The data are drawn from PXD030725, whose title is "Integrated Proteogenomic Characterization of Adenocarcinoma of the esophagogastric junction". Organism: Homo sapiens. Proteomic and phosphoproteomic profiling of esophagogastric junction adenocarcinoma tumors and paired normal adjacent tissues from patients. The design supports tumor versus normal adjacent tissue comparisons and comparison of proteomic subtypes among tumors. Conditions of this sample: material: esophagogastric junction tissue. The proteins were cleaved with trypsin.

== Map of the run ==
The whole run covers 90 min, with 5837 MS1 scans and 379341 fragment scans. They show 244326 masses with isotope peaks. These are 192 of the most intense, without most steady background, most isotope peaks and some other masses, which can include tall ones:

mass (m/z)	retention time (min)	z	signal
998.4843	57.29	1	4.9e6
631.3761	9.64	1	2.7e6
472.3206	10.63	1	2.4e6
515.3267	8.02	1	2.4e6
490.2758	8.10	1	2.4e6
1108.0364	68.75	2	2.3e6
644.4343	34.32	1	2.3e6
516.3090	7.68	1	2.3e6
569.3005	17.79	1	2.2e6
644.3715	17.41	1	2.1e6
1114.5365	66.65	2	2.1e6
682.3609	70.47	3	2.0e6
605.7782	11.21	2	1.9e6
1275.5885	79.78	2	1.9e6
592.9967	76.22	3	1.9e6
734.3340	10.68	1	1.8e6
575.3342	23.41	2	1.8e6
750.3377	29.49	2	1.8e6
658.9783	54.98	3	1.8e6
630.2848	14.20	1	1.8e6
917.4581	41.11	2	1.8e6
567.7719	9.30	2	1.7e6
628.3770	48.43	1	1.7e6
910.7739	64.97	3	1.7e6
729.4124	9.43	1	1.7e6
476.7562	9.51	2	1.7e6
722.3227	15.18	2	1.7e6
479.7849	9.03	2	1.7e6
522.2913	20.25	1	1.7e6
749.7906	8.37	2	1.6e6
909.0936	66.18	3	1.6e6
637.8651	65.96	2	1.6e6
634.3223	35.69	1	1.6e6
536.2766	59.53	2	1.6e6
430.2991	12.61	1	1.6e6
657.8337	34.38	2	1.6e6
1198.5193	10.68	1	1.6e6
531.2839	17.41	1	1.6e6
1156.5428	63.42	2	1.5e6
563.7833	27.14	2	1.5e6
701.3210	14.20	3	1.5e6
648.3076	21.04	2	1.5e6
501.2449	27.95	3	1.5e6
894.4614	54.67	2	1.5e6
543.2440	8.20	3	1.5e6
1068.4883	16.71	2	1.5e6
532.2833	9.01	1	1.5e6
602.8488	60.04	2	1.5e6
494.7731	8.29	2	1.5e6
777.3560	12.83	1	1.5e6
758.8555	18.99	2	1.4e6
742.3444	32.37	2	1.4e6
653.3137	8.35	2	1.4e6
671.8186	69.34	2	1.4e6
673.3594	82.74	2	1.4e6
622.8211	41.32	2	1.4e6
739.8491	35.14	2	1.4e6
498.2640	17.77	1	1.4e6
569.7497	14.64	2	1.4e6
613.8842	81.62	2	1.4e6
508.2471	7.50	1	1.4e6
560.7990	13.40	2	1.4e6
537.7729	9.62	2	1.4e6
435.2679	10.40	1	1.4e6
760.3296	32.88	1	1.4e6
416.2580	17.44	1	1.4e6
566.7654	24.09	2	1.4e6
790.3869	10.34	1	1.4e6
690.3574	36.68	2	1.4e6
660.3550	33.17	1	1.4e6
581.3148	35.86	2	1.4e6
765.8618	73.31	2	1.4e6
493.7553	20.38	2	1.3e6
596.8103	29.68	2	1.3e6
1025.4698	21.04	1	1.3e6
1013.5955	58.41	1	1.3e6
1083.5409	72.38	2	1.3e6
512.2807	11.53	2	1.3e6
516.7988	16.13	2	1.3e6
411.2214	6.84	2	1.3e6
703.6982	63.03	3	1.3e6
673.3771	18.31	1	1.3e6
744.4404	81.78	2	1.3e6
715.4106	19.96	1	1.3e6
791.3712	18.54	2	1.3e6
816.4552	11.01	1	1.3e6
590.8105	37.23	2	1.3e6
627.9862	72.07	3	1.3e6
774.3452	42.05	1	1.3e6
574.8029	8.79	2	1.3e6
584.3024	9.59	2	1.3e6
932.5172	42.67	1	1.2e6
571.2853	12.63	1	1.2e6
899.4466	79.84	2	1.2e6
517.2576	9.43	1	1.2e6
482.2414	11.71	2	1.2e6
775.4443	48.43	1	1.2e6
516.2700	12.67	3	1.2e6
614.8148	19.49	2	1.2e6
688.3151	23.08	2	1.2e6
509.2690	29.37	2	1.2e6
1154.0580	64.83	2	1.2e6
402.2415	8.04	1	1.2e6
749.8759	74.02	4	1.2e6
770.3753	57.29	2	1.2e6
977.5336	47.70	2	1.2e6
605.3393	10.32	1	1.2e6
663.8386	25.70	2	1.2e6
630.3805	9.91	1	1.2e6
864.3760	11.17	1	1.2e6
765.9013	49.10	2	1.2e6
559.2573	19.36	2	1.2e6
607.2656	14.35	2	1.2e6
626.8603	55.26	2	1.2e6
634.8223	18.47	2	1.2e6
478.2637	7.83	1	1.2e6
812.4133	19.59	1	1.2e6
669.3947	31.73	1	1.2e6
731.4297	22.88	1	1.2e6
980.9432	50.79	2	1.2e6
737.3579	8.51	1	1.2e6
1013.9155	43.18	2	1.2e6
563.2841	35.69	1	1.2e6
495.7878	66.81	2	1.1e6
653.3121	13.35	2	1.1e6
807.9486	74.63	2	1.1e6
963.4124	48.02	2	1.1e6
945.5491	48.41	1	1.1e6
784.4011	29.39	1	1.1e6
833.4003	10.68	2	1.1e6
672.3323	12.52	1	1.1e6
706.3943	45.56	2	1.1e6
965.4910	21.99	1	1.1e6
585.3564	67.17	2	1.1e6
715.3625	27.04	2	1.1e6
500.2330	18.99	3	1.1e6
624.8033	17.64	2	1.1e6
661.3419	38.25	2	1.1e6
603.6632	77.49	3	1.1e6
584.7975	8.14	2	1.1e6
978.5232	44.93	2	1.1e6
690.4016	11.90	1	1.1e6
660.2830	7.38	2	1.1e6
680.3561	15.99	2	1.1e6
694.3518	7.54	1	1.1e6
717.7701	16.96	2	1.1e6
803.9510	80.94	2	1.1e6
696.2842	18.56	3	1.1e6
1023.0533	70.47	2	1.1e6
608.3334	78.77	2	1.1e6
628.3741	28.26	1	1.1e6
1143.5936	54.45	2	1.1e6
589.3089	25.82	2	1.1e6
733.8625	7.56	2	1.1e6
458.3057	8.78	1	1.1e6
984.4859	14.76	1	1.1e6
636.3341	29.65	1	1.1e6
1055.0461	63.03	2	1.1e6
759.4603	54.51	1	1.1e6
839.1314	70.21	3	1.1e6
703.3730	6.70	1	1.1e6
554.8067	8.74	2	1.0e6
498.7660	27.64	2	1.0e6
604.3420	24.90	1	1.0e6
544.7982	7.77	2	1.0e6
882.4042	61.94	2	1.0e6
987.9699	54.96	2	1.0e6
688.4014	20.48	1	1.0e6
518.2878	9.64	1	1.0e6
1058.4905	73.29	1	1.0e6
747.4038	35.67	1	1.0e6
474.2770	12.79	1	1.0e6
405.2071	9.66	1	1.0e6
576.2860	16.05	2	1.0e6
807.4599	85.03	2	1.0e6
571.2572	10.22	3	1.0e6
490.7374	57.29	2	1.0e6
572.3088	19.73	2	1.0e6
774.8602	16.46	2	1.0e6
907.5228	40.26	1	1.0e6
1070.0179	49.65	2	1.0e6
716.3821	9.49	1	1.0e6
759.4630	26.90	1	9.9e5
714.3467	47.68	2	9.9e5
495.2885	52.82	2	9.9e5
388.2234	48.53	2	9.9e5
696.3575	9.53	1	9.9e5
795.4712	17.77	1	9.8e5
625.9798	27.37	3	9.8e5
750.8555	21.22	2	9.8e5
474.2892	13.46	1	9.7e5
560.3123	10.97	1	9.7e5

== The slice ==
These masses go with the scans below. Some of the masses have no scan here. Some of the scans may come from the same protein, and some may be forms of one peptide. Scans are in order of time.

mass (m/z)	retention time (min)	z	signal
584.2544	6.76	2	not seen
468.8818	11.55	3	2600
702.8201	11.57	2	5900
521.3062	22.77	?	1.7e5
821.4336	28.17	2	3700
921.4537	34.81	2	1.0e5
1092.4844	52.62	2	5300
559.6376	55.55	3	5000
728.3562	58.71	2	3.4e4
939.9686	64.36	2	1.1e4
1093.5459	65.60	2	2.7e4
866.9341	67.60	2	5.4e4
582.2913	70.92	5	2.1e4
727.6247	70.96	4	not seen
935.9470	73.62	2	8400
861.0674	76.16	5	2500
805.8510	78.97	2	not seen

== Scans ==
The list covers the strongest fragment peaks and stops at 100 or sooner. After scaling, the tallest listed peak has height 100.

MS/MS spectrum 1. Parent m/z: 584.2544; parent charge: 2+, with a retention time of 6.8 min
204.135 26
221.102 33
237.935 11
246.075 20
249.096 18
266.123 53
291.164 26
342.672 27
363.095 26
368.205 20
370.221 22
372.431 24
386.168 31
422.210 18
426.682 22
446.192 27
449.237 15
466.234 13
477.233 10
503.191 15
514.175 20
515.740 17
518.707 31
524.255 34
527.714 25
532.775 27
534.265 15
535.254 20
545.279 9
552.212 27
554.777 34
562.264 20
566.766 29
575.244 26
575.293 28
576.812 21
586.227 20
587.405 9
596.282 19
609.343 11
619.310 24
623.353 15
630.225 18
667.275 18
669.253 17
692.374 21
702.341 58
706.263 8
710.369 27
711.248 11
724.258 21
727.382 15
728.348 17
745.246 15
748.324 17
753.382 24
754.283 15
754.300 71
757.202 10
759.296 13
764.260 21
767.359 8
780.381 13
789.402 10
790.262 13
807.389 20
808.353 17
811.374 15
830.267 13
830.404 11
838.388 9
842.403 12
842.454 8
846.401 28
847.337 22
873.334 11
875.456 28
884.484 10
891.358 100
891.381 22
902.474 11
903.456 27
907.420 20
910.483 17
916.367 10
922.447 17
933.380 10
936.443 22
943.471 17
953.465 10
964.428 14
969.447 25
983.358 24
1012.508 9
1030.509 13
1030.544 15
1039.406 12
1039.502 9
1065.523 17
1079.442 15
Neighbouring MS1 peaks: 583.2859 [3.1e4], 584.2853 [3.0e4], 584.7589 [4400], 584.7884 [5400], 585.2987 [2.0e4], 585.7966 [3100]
Leading candidate: LYHSDAC[Carbamidomethyl]SSK
P(correct): 0.98
Protein: Transmembrane protease serine 2 (TMPRSS2, O15393)
Peak annotations:
- y_9-18^2, 518.707
- y_9^2, 527.714
- y_6, 667.275
- y_7, 754.300
- b_7, 847.337
- y_8, 891.358
- b_8-18, 916.367

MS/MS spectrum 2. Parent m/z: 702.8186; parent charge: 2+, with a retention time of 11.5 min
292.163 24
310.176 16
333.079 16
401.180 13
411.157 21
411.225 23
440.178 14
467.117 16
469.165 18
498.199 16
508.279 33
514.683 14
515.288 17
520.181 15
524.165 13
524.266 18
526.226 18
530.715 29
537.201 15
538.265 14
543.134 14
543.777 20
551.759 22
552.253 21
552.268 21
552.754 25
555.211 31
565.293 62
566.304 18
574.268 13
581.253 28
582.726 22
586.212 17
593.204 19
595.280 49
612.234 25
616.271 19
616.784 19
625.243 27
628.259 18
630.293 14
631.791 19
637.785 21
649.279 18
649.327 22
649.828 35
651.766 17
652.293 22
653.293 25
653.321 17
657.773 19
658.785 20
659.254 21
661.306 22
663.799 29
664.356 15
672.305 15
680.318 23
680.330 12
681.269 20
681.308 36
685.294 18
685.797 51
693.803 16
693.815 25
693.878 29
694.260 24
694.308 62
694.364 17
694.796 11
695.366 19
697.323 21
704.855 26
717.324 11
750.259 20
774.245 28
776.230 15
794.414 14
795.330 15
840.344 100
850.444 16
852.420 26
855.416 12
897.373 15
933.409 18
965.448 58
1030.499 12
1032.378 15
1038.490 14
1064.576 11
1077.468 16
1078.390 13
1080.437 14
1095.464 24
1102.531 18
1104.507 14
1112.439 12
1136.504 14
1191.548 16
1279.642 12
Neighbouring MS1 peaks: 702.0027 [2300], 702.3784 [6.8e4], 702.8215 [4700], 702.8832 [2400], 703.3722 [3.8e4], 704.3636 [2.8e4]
Leading candidate: TNSHDGLDGPTYK
P(correct): 0.99
Protein: Proteasome activator complex subunit 3 (PSME3, P61289)
Peak annotations:
- y_2-18, 292.163
- y_2, 310.176
- y_3, 411.225
- b_9-18^2, 440.178
- y_4, 508.279
- b_5-18, 537.201
- y_10^2, 551.759
- b_5, 555.211
- y_5, 565.293
- y_11^2, 595.280
- b_6, 612.234
- y_12^2, 652.293
- y_6, 680.330
- precursor-18^2, 693.815
- precursor-17^2, 694.308
- b_8, 840.344
- y_8, 850.444
- b_9, 897.373
- y_9, 965.448
- b_11-18, 1077.468
- b_11, 1095.464
- y_10, 1102.531

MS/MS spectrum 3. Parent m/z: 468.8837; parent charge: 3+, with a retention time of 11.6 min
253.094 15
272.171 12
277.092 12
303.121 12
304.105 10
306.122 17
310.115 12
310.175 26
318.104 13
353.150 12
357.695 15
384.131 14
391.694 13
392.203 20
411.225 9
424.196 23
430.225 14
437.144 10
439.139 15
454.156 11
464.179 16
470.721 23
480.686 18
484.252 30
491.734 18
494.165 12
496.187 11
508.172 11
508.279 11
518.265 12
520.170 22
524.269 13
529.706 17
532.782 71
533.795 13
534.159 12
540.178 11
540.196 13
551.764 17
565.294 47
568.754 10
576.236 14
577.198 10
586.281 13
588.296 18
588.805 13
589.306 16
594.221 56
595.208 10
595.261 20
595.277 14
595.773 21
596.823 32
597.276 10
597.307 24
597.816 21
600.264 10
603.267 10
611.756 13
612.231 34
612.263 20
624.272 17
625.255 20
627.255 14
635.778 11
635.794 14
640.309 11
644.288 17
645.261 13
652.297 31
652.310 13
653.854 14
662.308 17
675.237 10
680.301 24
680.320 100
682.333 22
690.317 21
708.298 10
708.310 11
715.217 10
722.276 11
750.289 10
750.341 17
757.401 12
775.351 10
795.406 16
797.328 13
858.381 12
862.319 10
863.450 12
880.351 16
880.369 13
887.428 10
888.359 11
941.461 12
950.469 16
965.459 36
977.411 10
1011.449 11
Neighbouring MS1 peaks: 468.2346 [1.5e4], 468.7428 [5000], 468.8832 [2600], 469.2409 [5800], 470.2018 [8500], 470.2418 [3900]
The same neutral mass as scan 2, in a different charge state and at about the same time. Shared peaks include scan 2's y_3, y_4, y_5, y_6, y_9, y_10^2, y_11^2 and y_12^2.
Leading candidate: TNSHDGLDGPTYK
P(correct): 0.99
Protein: Proteasome activator complex subunit 3 (PSME3, P61289)
Peak annotations:
- int. HDG, 310.115
- y_2, 310.175
- y_3, 411.225
- y_4, 508.279
- y_10^2, 551.764
- y_5, 565.294
- y_11-18^2, 586.281
- b_6-18, 594.221
- b_6-17, 595.208
- y_11^2, 595.277
- b_6, 612.231
- y_12^2, 652.297
- y_6-18, 662.308
- y_6, 680.320
- b_7-17, 708.298
- b_9-17, 880.351
- y_9, 965.459
- b_10-17, 977.411

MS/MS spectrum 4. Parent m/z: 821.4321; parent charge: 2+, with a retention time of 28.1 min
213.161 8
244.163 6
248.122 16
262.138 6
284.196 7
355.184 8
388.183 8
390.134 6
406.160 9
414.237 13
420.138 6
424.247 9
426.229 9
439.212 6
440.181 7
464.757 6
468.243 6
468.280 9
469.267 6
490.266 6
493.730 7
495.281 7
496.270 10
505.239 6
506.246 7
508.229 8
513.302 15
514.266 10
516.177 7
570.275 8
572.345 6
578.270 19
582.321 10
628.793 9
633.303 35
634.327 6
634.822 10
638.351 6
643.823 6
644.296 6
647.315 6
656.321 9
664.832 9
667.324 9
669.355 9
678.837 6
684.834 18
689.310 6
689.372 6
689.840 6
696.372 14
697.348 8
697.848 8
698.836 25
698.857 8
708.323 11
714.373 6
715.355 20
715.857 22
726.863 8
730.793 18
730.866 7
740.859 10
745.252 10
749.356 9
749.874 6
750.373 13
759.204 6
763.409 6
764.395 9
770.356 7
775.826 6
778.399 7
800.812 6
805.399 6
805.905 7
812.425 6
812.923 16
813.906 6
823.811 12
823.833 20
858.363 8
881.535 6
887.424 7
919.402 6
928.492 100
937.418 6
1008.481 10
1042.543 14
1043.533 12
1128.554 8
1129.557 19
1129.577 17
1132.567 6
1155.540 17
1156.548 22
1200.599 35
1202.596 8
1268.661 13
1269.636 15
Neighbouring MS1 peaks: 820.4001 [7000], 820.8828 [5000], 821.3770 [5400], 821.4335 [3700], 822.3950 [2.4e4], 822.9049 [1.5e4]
Leading candidate: VLTQASNPVVC[Carbamidomethyl]TQPK
P(correct): 0.99
Protein: Transmembrane protease serine 2 (TMPRSS2, O15393)
Peak annotations:
- b_2, 213.161
- y_2, 244.163
- int. TQAS, 388.183
- int. LTQA, 414.237
- y_8^2, 464.757
- b_5-17, 496.270
- b_5, 513.302
- b_6-18, 582.321
- y_5, 633.303
- y_12-17^2, 656.321
- y_12^2, 664.832
- b_7-18, 696.372
- b_7-17, 697.348
- b_7, 714.373
- y_13^2, 715.355
- y_13^2 isotope, 715.857
- precursor-18^2, 812.425
- precursor-17^2, 812.923
- y_8, 928.492
- y_9, 1042.543
- y_10, 1129.577
- y_11, 1200.599

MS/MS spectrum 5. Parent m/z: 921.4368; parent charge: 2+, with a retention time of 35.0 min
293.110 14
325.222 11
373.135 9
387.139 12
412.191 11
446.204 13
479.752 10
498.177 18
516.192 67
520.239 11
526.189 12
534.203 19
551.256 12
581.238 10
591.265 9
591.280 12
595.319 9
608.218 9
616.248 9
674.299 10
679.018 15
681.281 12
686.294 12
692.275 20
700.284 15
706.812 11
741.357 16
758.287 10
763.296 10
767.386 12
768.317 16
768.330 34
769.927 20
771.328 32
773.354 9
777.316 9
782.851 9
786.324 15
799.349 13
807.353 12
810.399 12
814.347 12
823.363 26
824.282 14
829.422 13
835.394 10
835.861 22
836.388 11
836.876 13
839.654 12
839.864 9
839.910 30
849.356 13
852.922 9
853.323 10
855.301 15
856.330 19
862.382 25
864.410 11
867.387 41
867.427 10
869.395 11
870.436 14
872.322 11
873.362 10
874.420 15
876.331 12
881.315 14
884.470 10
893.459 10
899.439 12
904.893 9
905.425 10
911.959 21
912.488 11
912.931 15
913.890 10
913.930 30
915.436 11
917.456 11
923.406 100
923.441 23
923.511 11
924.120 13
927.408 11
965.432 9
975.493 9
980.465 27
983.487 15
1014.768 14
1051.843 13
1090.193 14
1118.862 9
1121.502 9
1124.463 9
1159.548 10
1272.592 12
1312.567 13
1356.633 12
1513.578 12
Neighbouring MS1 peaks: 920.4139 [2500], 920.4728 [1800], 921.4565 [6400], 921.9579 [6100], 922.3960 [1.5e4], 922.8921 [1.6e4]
Leading candidate: VAYEQDGVIVSNDNYR
P(correct): 0.90
Protein: Probable ribonuclease ZC3H12D (ZC3H12D, A2A288)
Peak annotations:
- b_5, 591.280
- y_6, 768.330
- y_14^2, 836.388
- b_8, 862.382
- y_7, 867.387
- precursor-17^2, 912.931
- b_9, 975.493
- y_8, 980.465

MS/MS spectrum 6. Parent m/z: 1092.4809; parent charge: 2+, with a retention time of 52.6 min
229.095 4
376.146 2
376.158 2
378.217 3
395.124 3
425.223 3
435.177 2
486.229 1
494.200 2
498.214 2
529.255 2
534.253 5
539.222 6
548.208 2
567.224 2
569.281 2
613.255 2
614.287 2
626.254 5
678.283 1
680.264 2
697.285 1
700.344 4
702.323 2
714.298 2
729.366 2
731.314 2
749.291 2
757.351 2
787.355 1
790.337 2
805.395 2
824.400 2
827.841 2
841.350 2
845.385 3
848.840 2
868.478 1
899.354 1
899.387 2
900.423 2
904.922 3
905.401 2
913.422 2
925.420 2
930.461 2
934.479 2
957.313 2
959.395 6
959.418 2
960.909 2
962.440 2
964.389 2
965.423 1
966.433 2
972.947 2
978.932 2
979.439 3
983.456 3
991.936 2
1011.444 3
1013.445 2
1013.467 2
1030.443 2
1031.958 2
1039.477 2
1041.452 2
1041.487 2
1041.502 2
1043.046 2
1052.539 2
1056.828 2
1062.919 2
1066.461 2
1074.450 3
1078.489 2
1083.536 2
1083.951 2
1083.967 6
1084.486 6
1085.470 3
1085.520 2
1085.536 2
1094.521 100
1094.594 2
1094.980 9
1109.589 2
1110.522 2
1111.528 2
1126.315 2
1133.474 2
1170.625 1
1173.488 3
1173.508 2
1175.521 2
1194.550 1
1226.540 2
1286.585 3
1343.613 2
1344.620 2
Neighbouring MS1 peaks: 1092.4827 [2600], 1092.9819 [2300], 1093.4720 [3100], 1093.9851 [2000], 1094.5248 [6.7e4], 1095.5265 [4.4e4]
Leading candidate: NNFYSSQGIVDDSGSTSFMK
P(correct): 0.99
Protein: Transmembrane protease serine 2 (TMPRSS2, O15393)
Peak annotations:
- b_2, 229.095
- b_3, 376.158
- y_3, 425.223
- b_4, 539.222
- b_5, 626.254
- y_6, 700.344
- y_7, 757.351
- b_7, 841.350
- y_17^2, 904.922
- y_9, 959.418
- a_9, 983.456
- b_9, 1011.444
- y_10, 1074.450
- precursor-17^2, 1083.967
- b_10, 1110.522
- b_10 isotope, 1111.528
- y_11, 1173.508
- y_12, 1286.585
- y_13, 1343.613
- y_13 isotope, 1344.620

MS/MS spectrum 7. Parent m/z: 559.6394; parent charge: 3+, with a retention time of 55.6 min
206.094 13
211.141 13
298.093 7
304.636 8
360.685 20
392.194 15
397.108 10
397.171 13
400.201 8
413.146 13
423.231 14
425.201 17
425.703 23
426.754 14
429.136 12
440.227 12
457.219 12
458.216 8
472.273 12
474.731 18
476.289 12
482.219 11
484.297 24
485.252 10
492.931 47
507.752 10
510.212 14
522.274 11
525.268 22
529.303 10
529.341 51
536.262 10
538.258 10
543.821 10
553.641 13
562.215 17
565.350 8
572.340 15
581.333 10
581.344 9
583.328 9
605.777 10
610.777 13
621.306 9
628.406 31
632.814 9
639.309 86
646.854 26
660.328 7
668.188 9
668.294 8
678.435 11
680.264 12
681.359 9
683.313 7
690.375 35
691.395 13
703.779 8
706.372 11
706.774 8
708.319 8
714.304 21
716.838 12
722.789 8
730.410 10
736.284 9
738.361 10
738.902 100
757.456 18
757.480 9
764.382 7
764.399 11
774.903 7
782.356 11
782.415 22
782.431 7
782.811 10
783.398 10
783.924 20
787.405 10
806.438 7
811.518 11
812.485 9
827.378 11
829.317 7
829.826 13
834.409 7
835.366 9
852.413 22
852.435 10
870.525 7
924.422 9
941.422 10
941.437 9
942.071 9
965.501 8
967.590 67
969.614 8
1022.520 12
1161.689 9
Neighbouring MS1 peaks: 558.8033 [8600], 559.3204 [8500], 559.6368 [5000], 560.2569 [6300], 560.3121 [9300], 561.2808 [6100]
Leading candidate: LSPSMGHPLEVGLALR
P(correct): 0.99
Protein: Mediator of RNA polymerase II transcription subunit 16 (MED16, Q9Y2X0)
Peak annotations:
- y_9^2, 484.297
- int. PSMGH, 510.212
- b_10^2, 525.268
- y_5, 529.341
- y_10-18^2, 543.821
- precursor-18^3, 553.641
- y_11-18^2, 572.340
- y_11^2, 581.344
- y_6, 628.406
- y_12^2, 646.854
- y_13-18^2, 681.359
- y_13^2, 690.375
- y_14^2, 738.902
- y_7, 757.456
- y_15^2, 782.415
- y_8, 870.525
- y_9, 967.590
- y_11, 1161.689

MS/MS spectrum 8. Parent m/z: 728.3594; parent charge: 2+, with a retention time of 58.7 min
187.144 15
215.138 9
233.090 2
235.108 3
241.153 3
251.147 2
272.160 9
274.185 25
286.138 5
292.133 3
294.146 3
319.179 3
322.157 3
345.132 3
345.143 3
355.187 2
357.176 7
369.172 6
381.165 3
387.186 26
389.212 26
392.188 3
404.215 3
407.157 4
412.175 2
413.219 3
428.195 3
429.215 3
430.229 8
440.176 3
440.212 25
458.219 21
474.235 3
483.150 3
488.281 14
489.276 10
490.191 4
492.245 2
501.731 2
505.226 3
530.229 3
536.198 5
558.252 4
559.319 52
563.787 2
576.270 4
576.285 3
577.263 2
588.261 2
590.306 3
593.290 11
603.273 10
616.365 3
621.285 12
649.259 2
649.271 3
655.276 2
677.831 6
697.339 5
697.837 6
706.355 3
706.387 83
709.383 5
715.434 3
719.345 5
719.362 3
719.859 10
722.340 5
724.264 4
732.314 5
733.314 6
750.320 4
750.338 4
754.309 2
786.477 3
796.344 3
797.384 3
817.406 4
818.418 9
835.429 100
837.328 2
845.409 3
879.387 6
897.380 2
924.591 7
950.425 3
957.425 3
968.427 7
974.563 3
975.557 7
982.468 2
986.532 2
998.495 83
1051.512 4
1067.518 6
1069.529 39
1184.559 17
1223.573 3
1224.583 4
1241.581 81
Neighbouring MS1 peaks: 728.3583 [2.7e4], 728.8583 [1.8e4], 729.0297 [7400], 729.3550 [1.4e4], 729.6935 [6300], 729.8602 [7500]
Leading candidate: TLGDAYEFAVDVR
P(correct): 0.99
Protein: Heat shock protein beta-7 (HSPB7, Q9UBY9)
Peak annotations:
- a_2, 187.144
- b_2, 215.138
- int. AY, 235.108
- b_3, 272.160
- y_2, 274.185
- int. LGD, 286.138
- int. LGDA, 357.176
- b_4-18, 369.172
- b_4, 387.186
- y_3, 389.212
- int. GDAY, 407.157
- a_5, 430.229
- b_5-18, 440.212
- b_5, 458.219
- y_4, 488.281
- y_5, 559.319
- a_6, 593.290
- b_6-18, 603.273
- b_6, 621.285
- y_12^2, 677.831
- y_6, 706.387
- precursor-18^2, 719.362
- b_7-18, 732.314
- b_7, 750.338
- y_7-18, 817.406
- y_7, 835.429
- b_8-18, 879.387
- b_9-18, 950.425
- b_9, 968.427
- y_8, 998.495
- y_9-18, 1051.512
- y_9, 1069.529
- y_10, 1184.559
- y_11-18, 1223.573
- y_11, 1241.581

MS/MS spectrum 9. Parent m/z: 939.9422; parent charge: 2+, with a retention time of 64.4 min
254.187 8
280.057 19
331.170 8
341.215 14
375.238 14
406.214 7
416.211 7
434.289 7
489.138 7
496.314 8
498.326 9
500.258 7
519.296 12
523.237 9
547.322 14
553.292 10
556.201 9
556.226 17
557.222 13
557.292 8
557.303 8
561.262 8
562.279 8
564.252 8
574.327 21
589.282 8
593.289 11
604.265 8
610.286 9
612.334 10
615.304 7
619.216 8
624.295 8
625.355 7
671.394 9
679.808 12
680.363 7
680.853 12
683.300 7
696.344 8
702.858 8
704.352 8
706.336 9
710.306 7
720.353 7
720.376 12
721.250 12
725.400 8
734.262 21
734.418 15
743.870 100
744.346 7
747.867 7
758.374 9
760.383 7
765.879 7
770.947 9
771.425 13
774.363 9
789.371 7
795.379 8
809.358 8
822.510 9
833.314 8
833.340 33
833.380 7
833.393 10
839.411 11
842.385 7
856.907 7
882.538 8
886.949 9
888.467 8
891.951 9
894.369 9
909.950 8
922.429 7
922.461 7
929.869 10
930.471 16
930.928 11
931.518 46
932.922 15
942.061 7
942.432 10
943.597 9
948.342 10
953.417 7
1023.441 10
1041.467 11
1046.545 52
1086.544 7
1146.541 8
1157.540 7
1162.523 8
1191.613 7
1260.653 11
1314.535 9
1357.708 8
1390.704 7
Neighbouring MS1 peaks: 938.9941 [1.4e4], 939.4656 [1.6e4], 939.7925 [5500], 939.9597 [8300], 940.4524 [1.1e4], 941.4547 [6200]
Leading candidate: C[Trioxidation]QLPEDVDPTSVTSALR
P(correct): 0.40
Protein: Heat shock protein beta-7 (HSPB7, Q9UBY9), if the peptide is right
Peak annotations:
- b_2, 280.057
- y_5, 547.322
- int. PEDVD, 556.226
- b_6, 734.262
- y_14^2, 743.870
- b_7, 833.340
- precursor-18^2, 930.928
- y_9, 931.518
- y_10, 1046.545
- y_12, 1260.653
- b_12-18, 1314.535

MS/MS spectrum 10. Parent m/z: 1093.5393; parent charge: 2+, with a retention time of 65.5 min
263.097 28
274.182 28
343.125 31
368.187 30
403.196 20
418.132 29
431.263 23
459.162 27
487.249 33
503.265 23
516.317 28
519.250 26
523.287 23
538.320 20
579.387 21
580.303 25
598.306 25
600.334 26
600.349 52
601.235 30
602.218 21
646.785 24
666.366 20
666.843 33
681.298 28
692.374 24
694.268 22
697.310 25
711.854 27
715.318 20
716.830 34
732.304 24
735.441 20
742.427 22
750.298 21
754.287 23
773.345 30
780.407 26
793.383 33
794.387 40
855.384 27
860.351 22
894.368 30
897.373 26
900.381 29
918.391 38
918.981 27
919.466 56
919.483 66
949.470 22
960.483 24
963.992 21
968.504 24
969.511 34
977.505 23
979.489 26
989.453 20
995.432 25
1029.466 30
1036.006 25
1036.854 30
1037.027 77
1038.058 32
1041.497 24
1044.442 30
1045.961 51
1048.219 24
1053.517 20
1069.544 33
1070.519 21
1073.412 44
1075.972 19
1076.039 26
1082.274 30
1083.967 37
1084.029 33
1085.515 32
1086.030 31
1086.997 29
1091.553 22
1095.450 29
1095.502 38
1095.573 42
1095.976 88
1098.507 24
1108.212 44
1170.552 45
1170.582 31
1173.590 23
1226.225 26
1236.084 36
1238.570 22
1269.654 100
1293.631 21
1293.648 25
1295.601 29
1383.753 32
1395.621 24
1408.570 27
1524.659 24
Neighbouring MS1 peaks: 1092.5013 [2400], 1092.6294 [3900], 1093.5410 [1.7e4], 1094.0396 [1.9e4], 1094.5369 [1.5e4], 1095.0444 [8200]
Leading candidate: DFSPEDIIVTTSNNHIEVR
P(correct): 0.90
Protein: Heat shock protein beta-7 (HSPB7, Q9UBY9)
Peak annotations:
- y_4, 516.317
- y_16^2, 918.981
- y_8, 968.504
- y_18^2, 1036.006
- y_9, 1069.544
- y_10, 1170.582
- y_11, 1269.654

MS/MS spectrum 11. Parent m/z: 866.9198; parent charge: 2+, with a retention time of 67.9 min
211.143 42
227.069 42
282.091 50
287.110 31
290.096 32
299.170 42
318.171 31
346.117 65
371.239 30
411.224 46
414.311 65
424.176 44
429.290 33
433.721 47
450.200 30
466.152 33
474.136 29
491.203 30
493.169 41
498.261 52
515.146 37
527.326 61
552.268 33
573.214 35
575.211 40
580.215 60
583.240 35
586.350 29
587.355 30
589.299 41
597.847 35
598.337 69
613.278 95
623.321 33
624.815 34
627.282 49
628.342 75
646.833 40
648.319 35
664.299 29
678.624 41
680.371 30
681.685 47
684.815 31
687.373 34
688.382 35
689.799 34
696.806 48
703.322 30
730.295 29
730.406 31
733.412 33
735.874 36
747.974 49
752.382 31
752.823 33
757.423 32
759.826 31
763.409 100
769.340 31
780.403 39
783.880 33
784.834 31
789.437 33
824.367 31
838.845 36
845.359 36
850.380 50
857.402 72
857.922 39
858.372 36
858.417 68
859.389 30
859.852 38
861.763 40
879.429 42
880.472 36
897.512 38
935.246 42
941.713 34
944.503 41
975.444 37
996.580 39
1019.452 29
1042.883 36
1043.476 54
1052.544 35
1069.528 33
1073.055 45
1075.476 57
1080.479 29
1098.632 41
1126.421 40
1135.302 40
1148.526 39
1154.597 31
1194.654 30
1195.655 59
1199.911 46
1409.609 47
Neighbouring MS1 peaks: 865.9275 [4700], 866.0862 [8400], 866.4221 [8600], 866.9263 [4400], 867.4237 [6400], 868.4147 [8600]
Leading candidate: none found

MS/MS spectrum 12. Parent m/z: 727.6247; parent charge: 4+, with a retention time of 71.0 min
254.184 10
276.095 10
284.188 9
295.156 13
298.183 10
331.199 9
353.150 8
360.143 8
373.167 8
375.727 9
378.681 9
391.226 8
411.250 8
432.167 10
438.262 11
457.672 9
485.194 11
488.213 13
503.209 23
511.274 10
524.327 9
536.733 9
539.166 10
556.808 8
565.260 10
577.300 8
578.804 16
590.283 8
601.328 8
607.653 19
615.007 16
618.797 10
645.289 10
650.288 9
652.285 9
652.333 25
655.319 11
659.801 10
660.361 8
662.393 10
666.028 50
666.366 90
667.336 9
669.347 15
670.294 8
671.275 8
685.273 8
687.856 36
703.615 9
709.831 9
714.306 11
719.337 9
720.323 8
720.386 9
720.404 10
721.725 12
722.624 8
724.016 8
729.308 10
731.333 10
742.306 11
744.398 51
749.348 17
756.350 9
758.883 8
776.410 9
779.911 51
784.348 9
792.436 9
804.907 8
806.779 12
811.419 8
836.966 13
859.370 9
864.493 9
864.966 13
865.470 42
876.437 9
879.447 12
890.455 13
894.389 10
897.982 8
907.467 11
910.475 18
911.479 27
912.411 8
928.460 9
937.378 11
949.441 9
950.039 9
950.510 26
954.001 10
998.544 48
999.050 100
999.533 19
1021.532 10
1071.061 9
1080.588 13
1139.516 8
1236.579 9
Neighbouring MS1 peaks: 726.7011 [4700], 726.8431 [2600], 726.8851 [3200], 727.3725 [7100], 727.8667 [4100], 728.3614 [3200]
Leading candidate: VASDTQFYPGLGLALAFHDGSVHIVHR
P(correct): 0.99
Protein: Mediator of RNA polymerase II transcription subunit 16 (MED16, Q9Y2X0)
Peak annotations:
- y_2-17, 295.156
- y_5^2, 331.199
- b_4, 373.167
- y_3, 411.250
- y_4, 524.327
- y_10^2, 578.804
- y_11^2, 652.333
- y_19^3, 666.028
- y_19^3 isotope, 666.366
- y_12^2, 687.856
- y_20^3, 720.386
- b_7-18, 731.333
- y_13^2, 744.398
- b_7, 749.348
- y_14^2, 779.911
- y_16^2, 864.966
- b_8-18, 894.389
- b_8, 912.411
- y_18^2, 950.039
- y_19^2, 998.544
- y_19^2 isotope, 999.050
- y_20-18^2, 1071.061
- b_12, 1236.579

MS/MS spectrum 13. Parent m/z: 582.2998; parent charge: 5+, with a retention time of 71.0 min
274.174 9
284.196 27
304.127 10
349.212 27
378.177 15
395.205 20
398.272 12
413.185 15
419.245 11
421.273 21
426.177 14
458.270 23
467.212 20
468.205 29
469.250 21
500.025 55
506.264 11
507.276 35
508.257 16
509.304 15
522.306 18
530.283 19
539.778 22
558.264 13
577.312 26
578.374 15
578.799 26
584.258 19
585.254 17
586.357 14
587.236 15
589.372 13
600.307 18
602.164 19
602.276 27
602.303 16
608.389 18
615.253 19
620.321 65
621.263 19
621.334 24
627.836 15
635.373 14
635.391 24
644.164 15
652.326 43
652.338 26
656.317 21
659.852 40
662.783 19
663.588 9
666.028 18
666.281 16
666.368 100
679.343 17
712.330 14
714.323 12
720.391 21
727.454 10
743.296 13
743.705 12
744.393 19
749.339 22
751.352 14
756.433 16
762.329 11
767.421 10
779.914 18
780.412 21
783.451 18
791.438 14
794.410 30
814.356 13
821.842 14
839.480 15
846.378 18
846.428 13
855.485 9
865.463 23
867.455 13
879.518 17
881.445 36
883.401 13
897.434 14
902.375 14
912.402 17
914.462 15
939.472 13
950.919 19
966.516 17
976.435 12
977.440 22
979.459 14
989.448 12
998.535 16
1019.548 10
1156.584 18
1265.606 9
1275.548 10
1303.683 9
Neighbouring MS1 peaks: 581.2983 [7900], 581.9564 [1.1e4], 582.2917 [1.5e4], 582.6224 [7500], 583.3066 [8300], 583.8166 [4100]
The same neutral mass as scan 12, at another charge and at about the same time. The peaks in common include that scan's b_8, y_10^2, y_11^2, y_13^2, y_14^2, y_19^2, y_19^3 and y_20^3.
Leading candidate: VASDTQFYPGLGLALAFHDGSVHIVHR
P(correct): 0.90
Protein: Mediator of RNA polymerase II transcription subunit 16 (MED16, Q9Y2X0)
Peak annotations:
- y_10^2, 578.799
- b_6-18, 584.258
- b_6-17, 585.254
- b_6, 602.276
- y_11^2, 652.338
- y_19^3, 666.028
- y_12-17^2, 679.343
- y_20^3, 720.391
- y_13^2, 744.393
- b_7, 749.339
- y_14^2, 779.914
- y_14^2 isotope, 780.412
- b_8, 912.402
- y_19^2, 998.535
- y_9, 1019.548
- y_10, 1156.584
- y_11, 1303.683

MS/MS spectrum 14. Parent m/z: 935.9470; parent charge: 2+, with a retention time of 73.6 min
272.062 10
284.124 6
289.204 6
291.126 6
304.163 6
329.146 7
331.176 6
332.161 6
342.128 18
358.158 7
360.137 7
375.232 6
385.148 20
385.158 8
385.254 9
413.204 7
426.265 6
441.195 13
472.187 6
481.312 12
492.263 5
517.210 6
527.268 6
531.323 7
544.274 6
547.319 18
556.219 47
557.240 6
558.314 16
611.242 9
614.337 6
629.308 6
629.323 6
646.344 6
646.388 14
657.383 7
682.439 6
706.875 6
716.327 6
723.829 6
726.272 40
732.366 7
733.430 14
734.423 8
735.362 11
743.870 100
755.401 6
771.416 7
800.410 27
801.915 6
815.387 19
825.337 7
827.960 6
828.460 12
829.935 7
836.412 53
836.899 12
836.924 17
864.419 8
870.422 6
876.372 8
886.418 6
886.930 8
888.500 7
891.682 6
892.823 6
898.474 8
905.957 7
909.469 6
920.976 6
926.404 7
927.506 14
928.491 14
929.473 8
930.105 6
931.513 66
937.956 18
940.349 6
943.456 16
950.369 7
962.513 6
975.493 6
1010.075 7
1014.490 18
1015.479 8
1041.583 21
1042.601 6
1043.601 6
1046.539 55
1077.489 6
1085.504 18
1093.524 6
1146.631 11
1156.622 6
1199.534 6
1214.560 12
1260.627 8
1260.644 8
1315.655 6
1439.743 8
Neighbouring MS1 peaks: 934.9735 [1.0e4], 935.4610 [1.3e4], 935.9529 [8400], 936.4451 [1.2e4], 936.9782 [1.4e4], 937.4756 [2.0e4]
Leading candidate: C[Carbamidomethyl]Q[Ammonia-loss]LPEDVDPTSVTSALR
P(correct): 0.90
Protein: Heat shock protein beta-7 (HSPB7, Q9UBY9)
Peak annotations:
- int. PED, 342.128
- b_3, 385.158
- int. VDPT, 413.204
- int. PEDV, 441.195
- y_5, 547.319
- int. PEDVD, 556.219
- b_5, 611.242
- y_6, 646.388
- b_6, 726.272
- y_7, 733.430
- y_14-17^2, 735.362
- y_14^2, 743.870
- y_15^2, 800.410
- b_7, 825.337
- y_9, 931.513
- y_10, 1046.539
- y_12, 1260.644

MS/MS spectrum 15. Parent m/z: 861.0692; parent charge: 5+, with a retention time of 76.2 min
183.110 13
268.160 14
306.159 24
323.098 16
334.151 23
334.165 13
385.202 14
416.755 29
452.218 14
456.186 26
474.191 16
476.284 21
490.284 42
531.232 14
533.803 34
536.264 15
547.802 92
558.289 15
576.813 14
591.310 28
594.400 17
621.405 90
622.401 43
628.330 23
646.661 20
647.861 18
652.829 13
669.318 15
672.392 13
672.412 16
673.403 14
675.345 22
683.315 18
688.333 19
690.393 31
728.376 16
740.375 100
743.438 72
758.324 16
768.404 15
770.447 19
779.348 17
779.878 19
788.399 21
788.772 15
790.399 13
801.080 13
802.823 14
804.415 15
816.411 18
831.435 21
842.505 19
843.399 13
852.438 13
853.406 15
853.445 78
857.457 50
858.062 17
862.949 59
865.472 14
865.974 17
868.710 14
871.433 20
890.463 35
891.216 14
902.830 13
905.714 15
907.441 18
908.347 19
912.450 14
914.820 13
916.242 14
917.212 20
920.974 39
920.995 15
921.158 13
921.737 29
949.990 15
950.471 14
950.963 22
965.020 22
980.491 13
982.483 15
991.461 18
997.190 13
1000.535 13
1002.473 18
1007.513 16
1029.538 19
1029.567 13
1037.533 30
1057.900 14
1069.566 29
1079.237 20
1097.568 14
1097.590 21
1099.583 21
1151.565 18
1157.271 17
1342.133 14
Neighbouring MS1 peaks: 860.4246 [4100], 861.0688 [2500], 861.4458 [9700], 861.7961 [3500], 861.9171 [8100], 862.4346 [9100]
Leading candidate: unknown

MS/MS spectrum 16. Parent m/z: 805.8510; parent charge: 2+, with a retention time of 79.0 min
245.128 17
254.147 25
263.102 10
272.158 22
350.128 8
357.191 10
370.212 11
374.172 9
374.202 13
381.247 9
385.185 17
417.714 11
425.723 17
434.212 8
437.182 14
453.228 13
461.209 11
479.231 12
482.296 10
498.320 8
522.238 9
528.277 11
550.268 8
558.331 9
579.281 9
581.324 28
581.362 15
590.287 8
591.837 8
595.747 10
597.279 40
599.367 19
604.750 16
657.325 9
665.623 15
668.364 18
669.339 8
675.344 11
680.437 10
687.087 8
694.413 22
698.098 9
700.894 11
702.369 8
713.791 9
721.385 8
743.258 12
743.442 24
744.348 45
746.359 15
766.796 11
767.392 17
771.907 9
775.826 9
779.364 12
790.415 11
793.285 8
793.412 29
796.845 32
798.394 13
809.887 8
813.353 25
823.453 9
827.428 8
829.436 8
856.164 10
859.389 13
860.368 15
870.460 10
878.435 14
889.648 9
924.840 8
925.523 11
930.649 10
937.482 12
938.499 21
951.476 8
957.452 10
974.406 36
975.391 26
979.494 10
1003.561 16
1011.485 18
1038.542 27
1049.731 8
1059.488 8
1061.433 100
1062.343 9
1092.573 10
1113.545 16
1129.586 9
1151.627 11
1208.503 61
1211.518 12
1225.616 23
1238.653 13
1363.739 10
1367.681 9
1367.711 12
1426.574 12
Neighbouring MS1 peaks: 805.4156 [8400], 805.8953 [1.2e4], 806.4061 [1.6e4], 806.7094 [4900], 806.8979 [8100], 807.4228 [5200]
Leading candidate: ALSMFSDDFGSFMR
P(correct): 0.99
Protein: Heat shock protein beta-7 (HSPB7, Q9UBY9)
Peak annotations:
- b_3-18, 254.147
- b_3, 272.158
- b_4-18, 385.185
- y_3, 453.228
- int. LSMF, 479.231
- b_5, 550.268
- y_10-18^2, 595.747
- y_5, 597.279
- y_10^2, 604.750
- y_12^2, 713.791
- y_6, 744.348
- precursor-18^2, 796.845
- y_8, 974.406
- y_9, 1061.433
- y_10, 1208.503
- y_12, 1426.574

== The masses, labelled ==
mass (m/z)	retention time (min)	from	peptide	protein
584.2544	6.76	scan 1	LYHSDAC[Carbamidomethyl]SSK	TMPRSS2
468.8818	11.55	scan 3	TNSHDGLDGPTYK	PSME3
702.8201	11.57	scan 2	TNSHDGLDGPTYK	PSME3
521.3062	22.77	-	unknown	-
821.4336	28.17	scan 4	VLTQASNPVVC[Carbamidomethyl]TQPK	TMPRSS2
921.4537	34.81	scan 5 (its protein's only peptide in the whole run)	VAYEQDGVIVSNDNYR	ZC3H12D (rests on one peptide)
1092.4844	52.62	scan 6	NNFYSSQGIVDDSGSTSFMK	TMPRSS2
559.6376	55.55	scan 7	LSPSMGHPLEVGLALR	MED16
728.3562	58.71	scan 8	TLGDAYEFAVDVR	HSPB7
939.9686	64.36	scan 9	C[Trioxidation]QLPEDVDPTSVTSALR (only a guess)	HSPB7, if the peptide is right
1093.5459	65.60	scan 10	DFSPEDIIVTTSNNHIEVR	HSPB7
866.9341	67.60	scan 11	unknown	-
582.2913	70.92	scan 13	VASDTQFYPGLGLALAFHDGSVHIVHR	MED16
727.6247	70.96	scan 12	VASDTQFYPGLGLALAFHDGSVHIVHR	MED16
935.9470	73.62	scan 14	C[Carbamidomethyl]Q[Ammonia-loss]LPEDVDPTSVTSALR	HSPB7
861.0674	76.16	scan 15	unknown	-
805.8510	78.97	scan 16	ALSMFSDDFGSFMR	HSPB7

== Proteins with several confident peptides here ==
- Scans 1, 4 and 6: 3 peptides of Transmembrane protease serine 2 (TMPRSS2, O15393). These scans cover residues 56-70, 192-211 and 225-234 of its 492 residues.
- Scans 7, 12 and 13: 2 peptides of Mediator of RNA polymerase II transcription subunit 16 (MED16, Q9Y2X0). These scans cover residues 370-396 and 457-472 of its 877 residues.
- Scans 8, 10, 14 and 16: 4 peptides of Heat shock protein beta-7 (HSPB7, Q9UBY9). These scans cover residues 44-57, 77-108 and 126-142 of its 170 residues. Scan 9 may belong here too.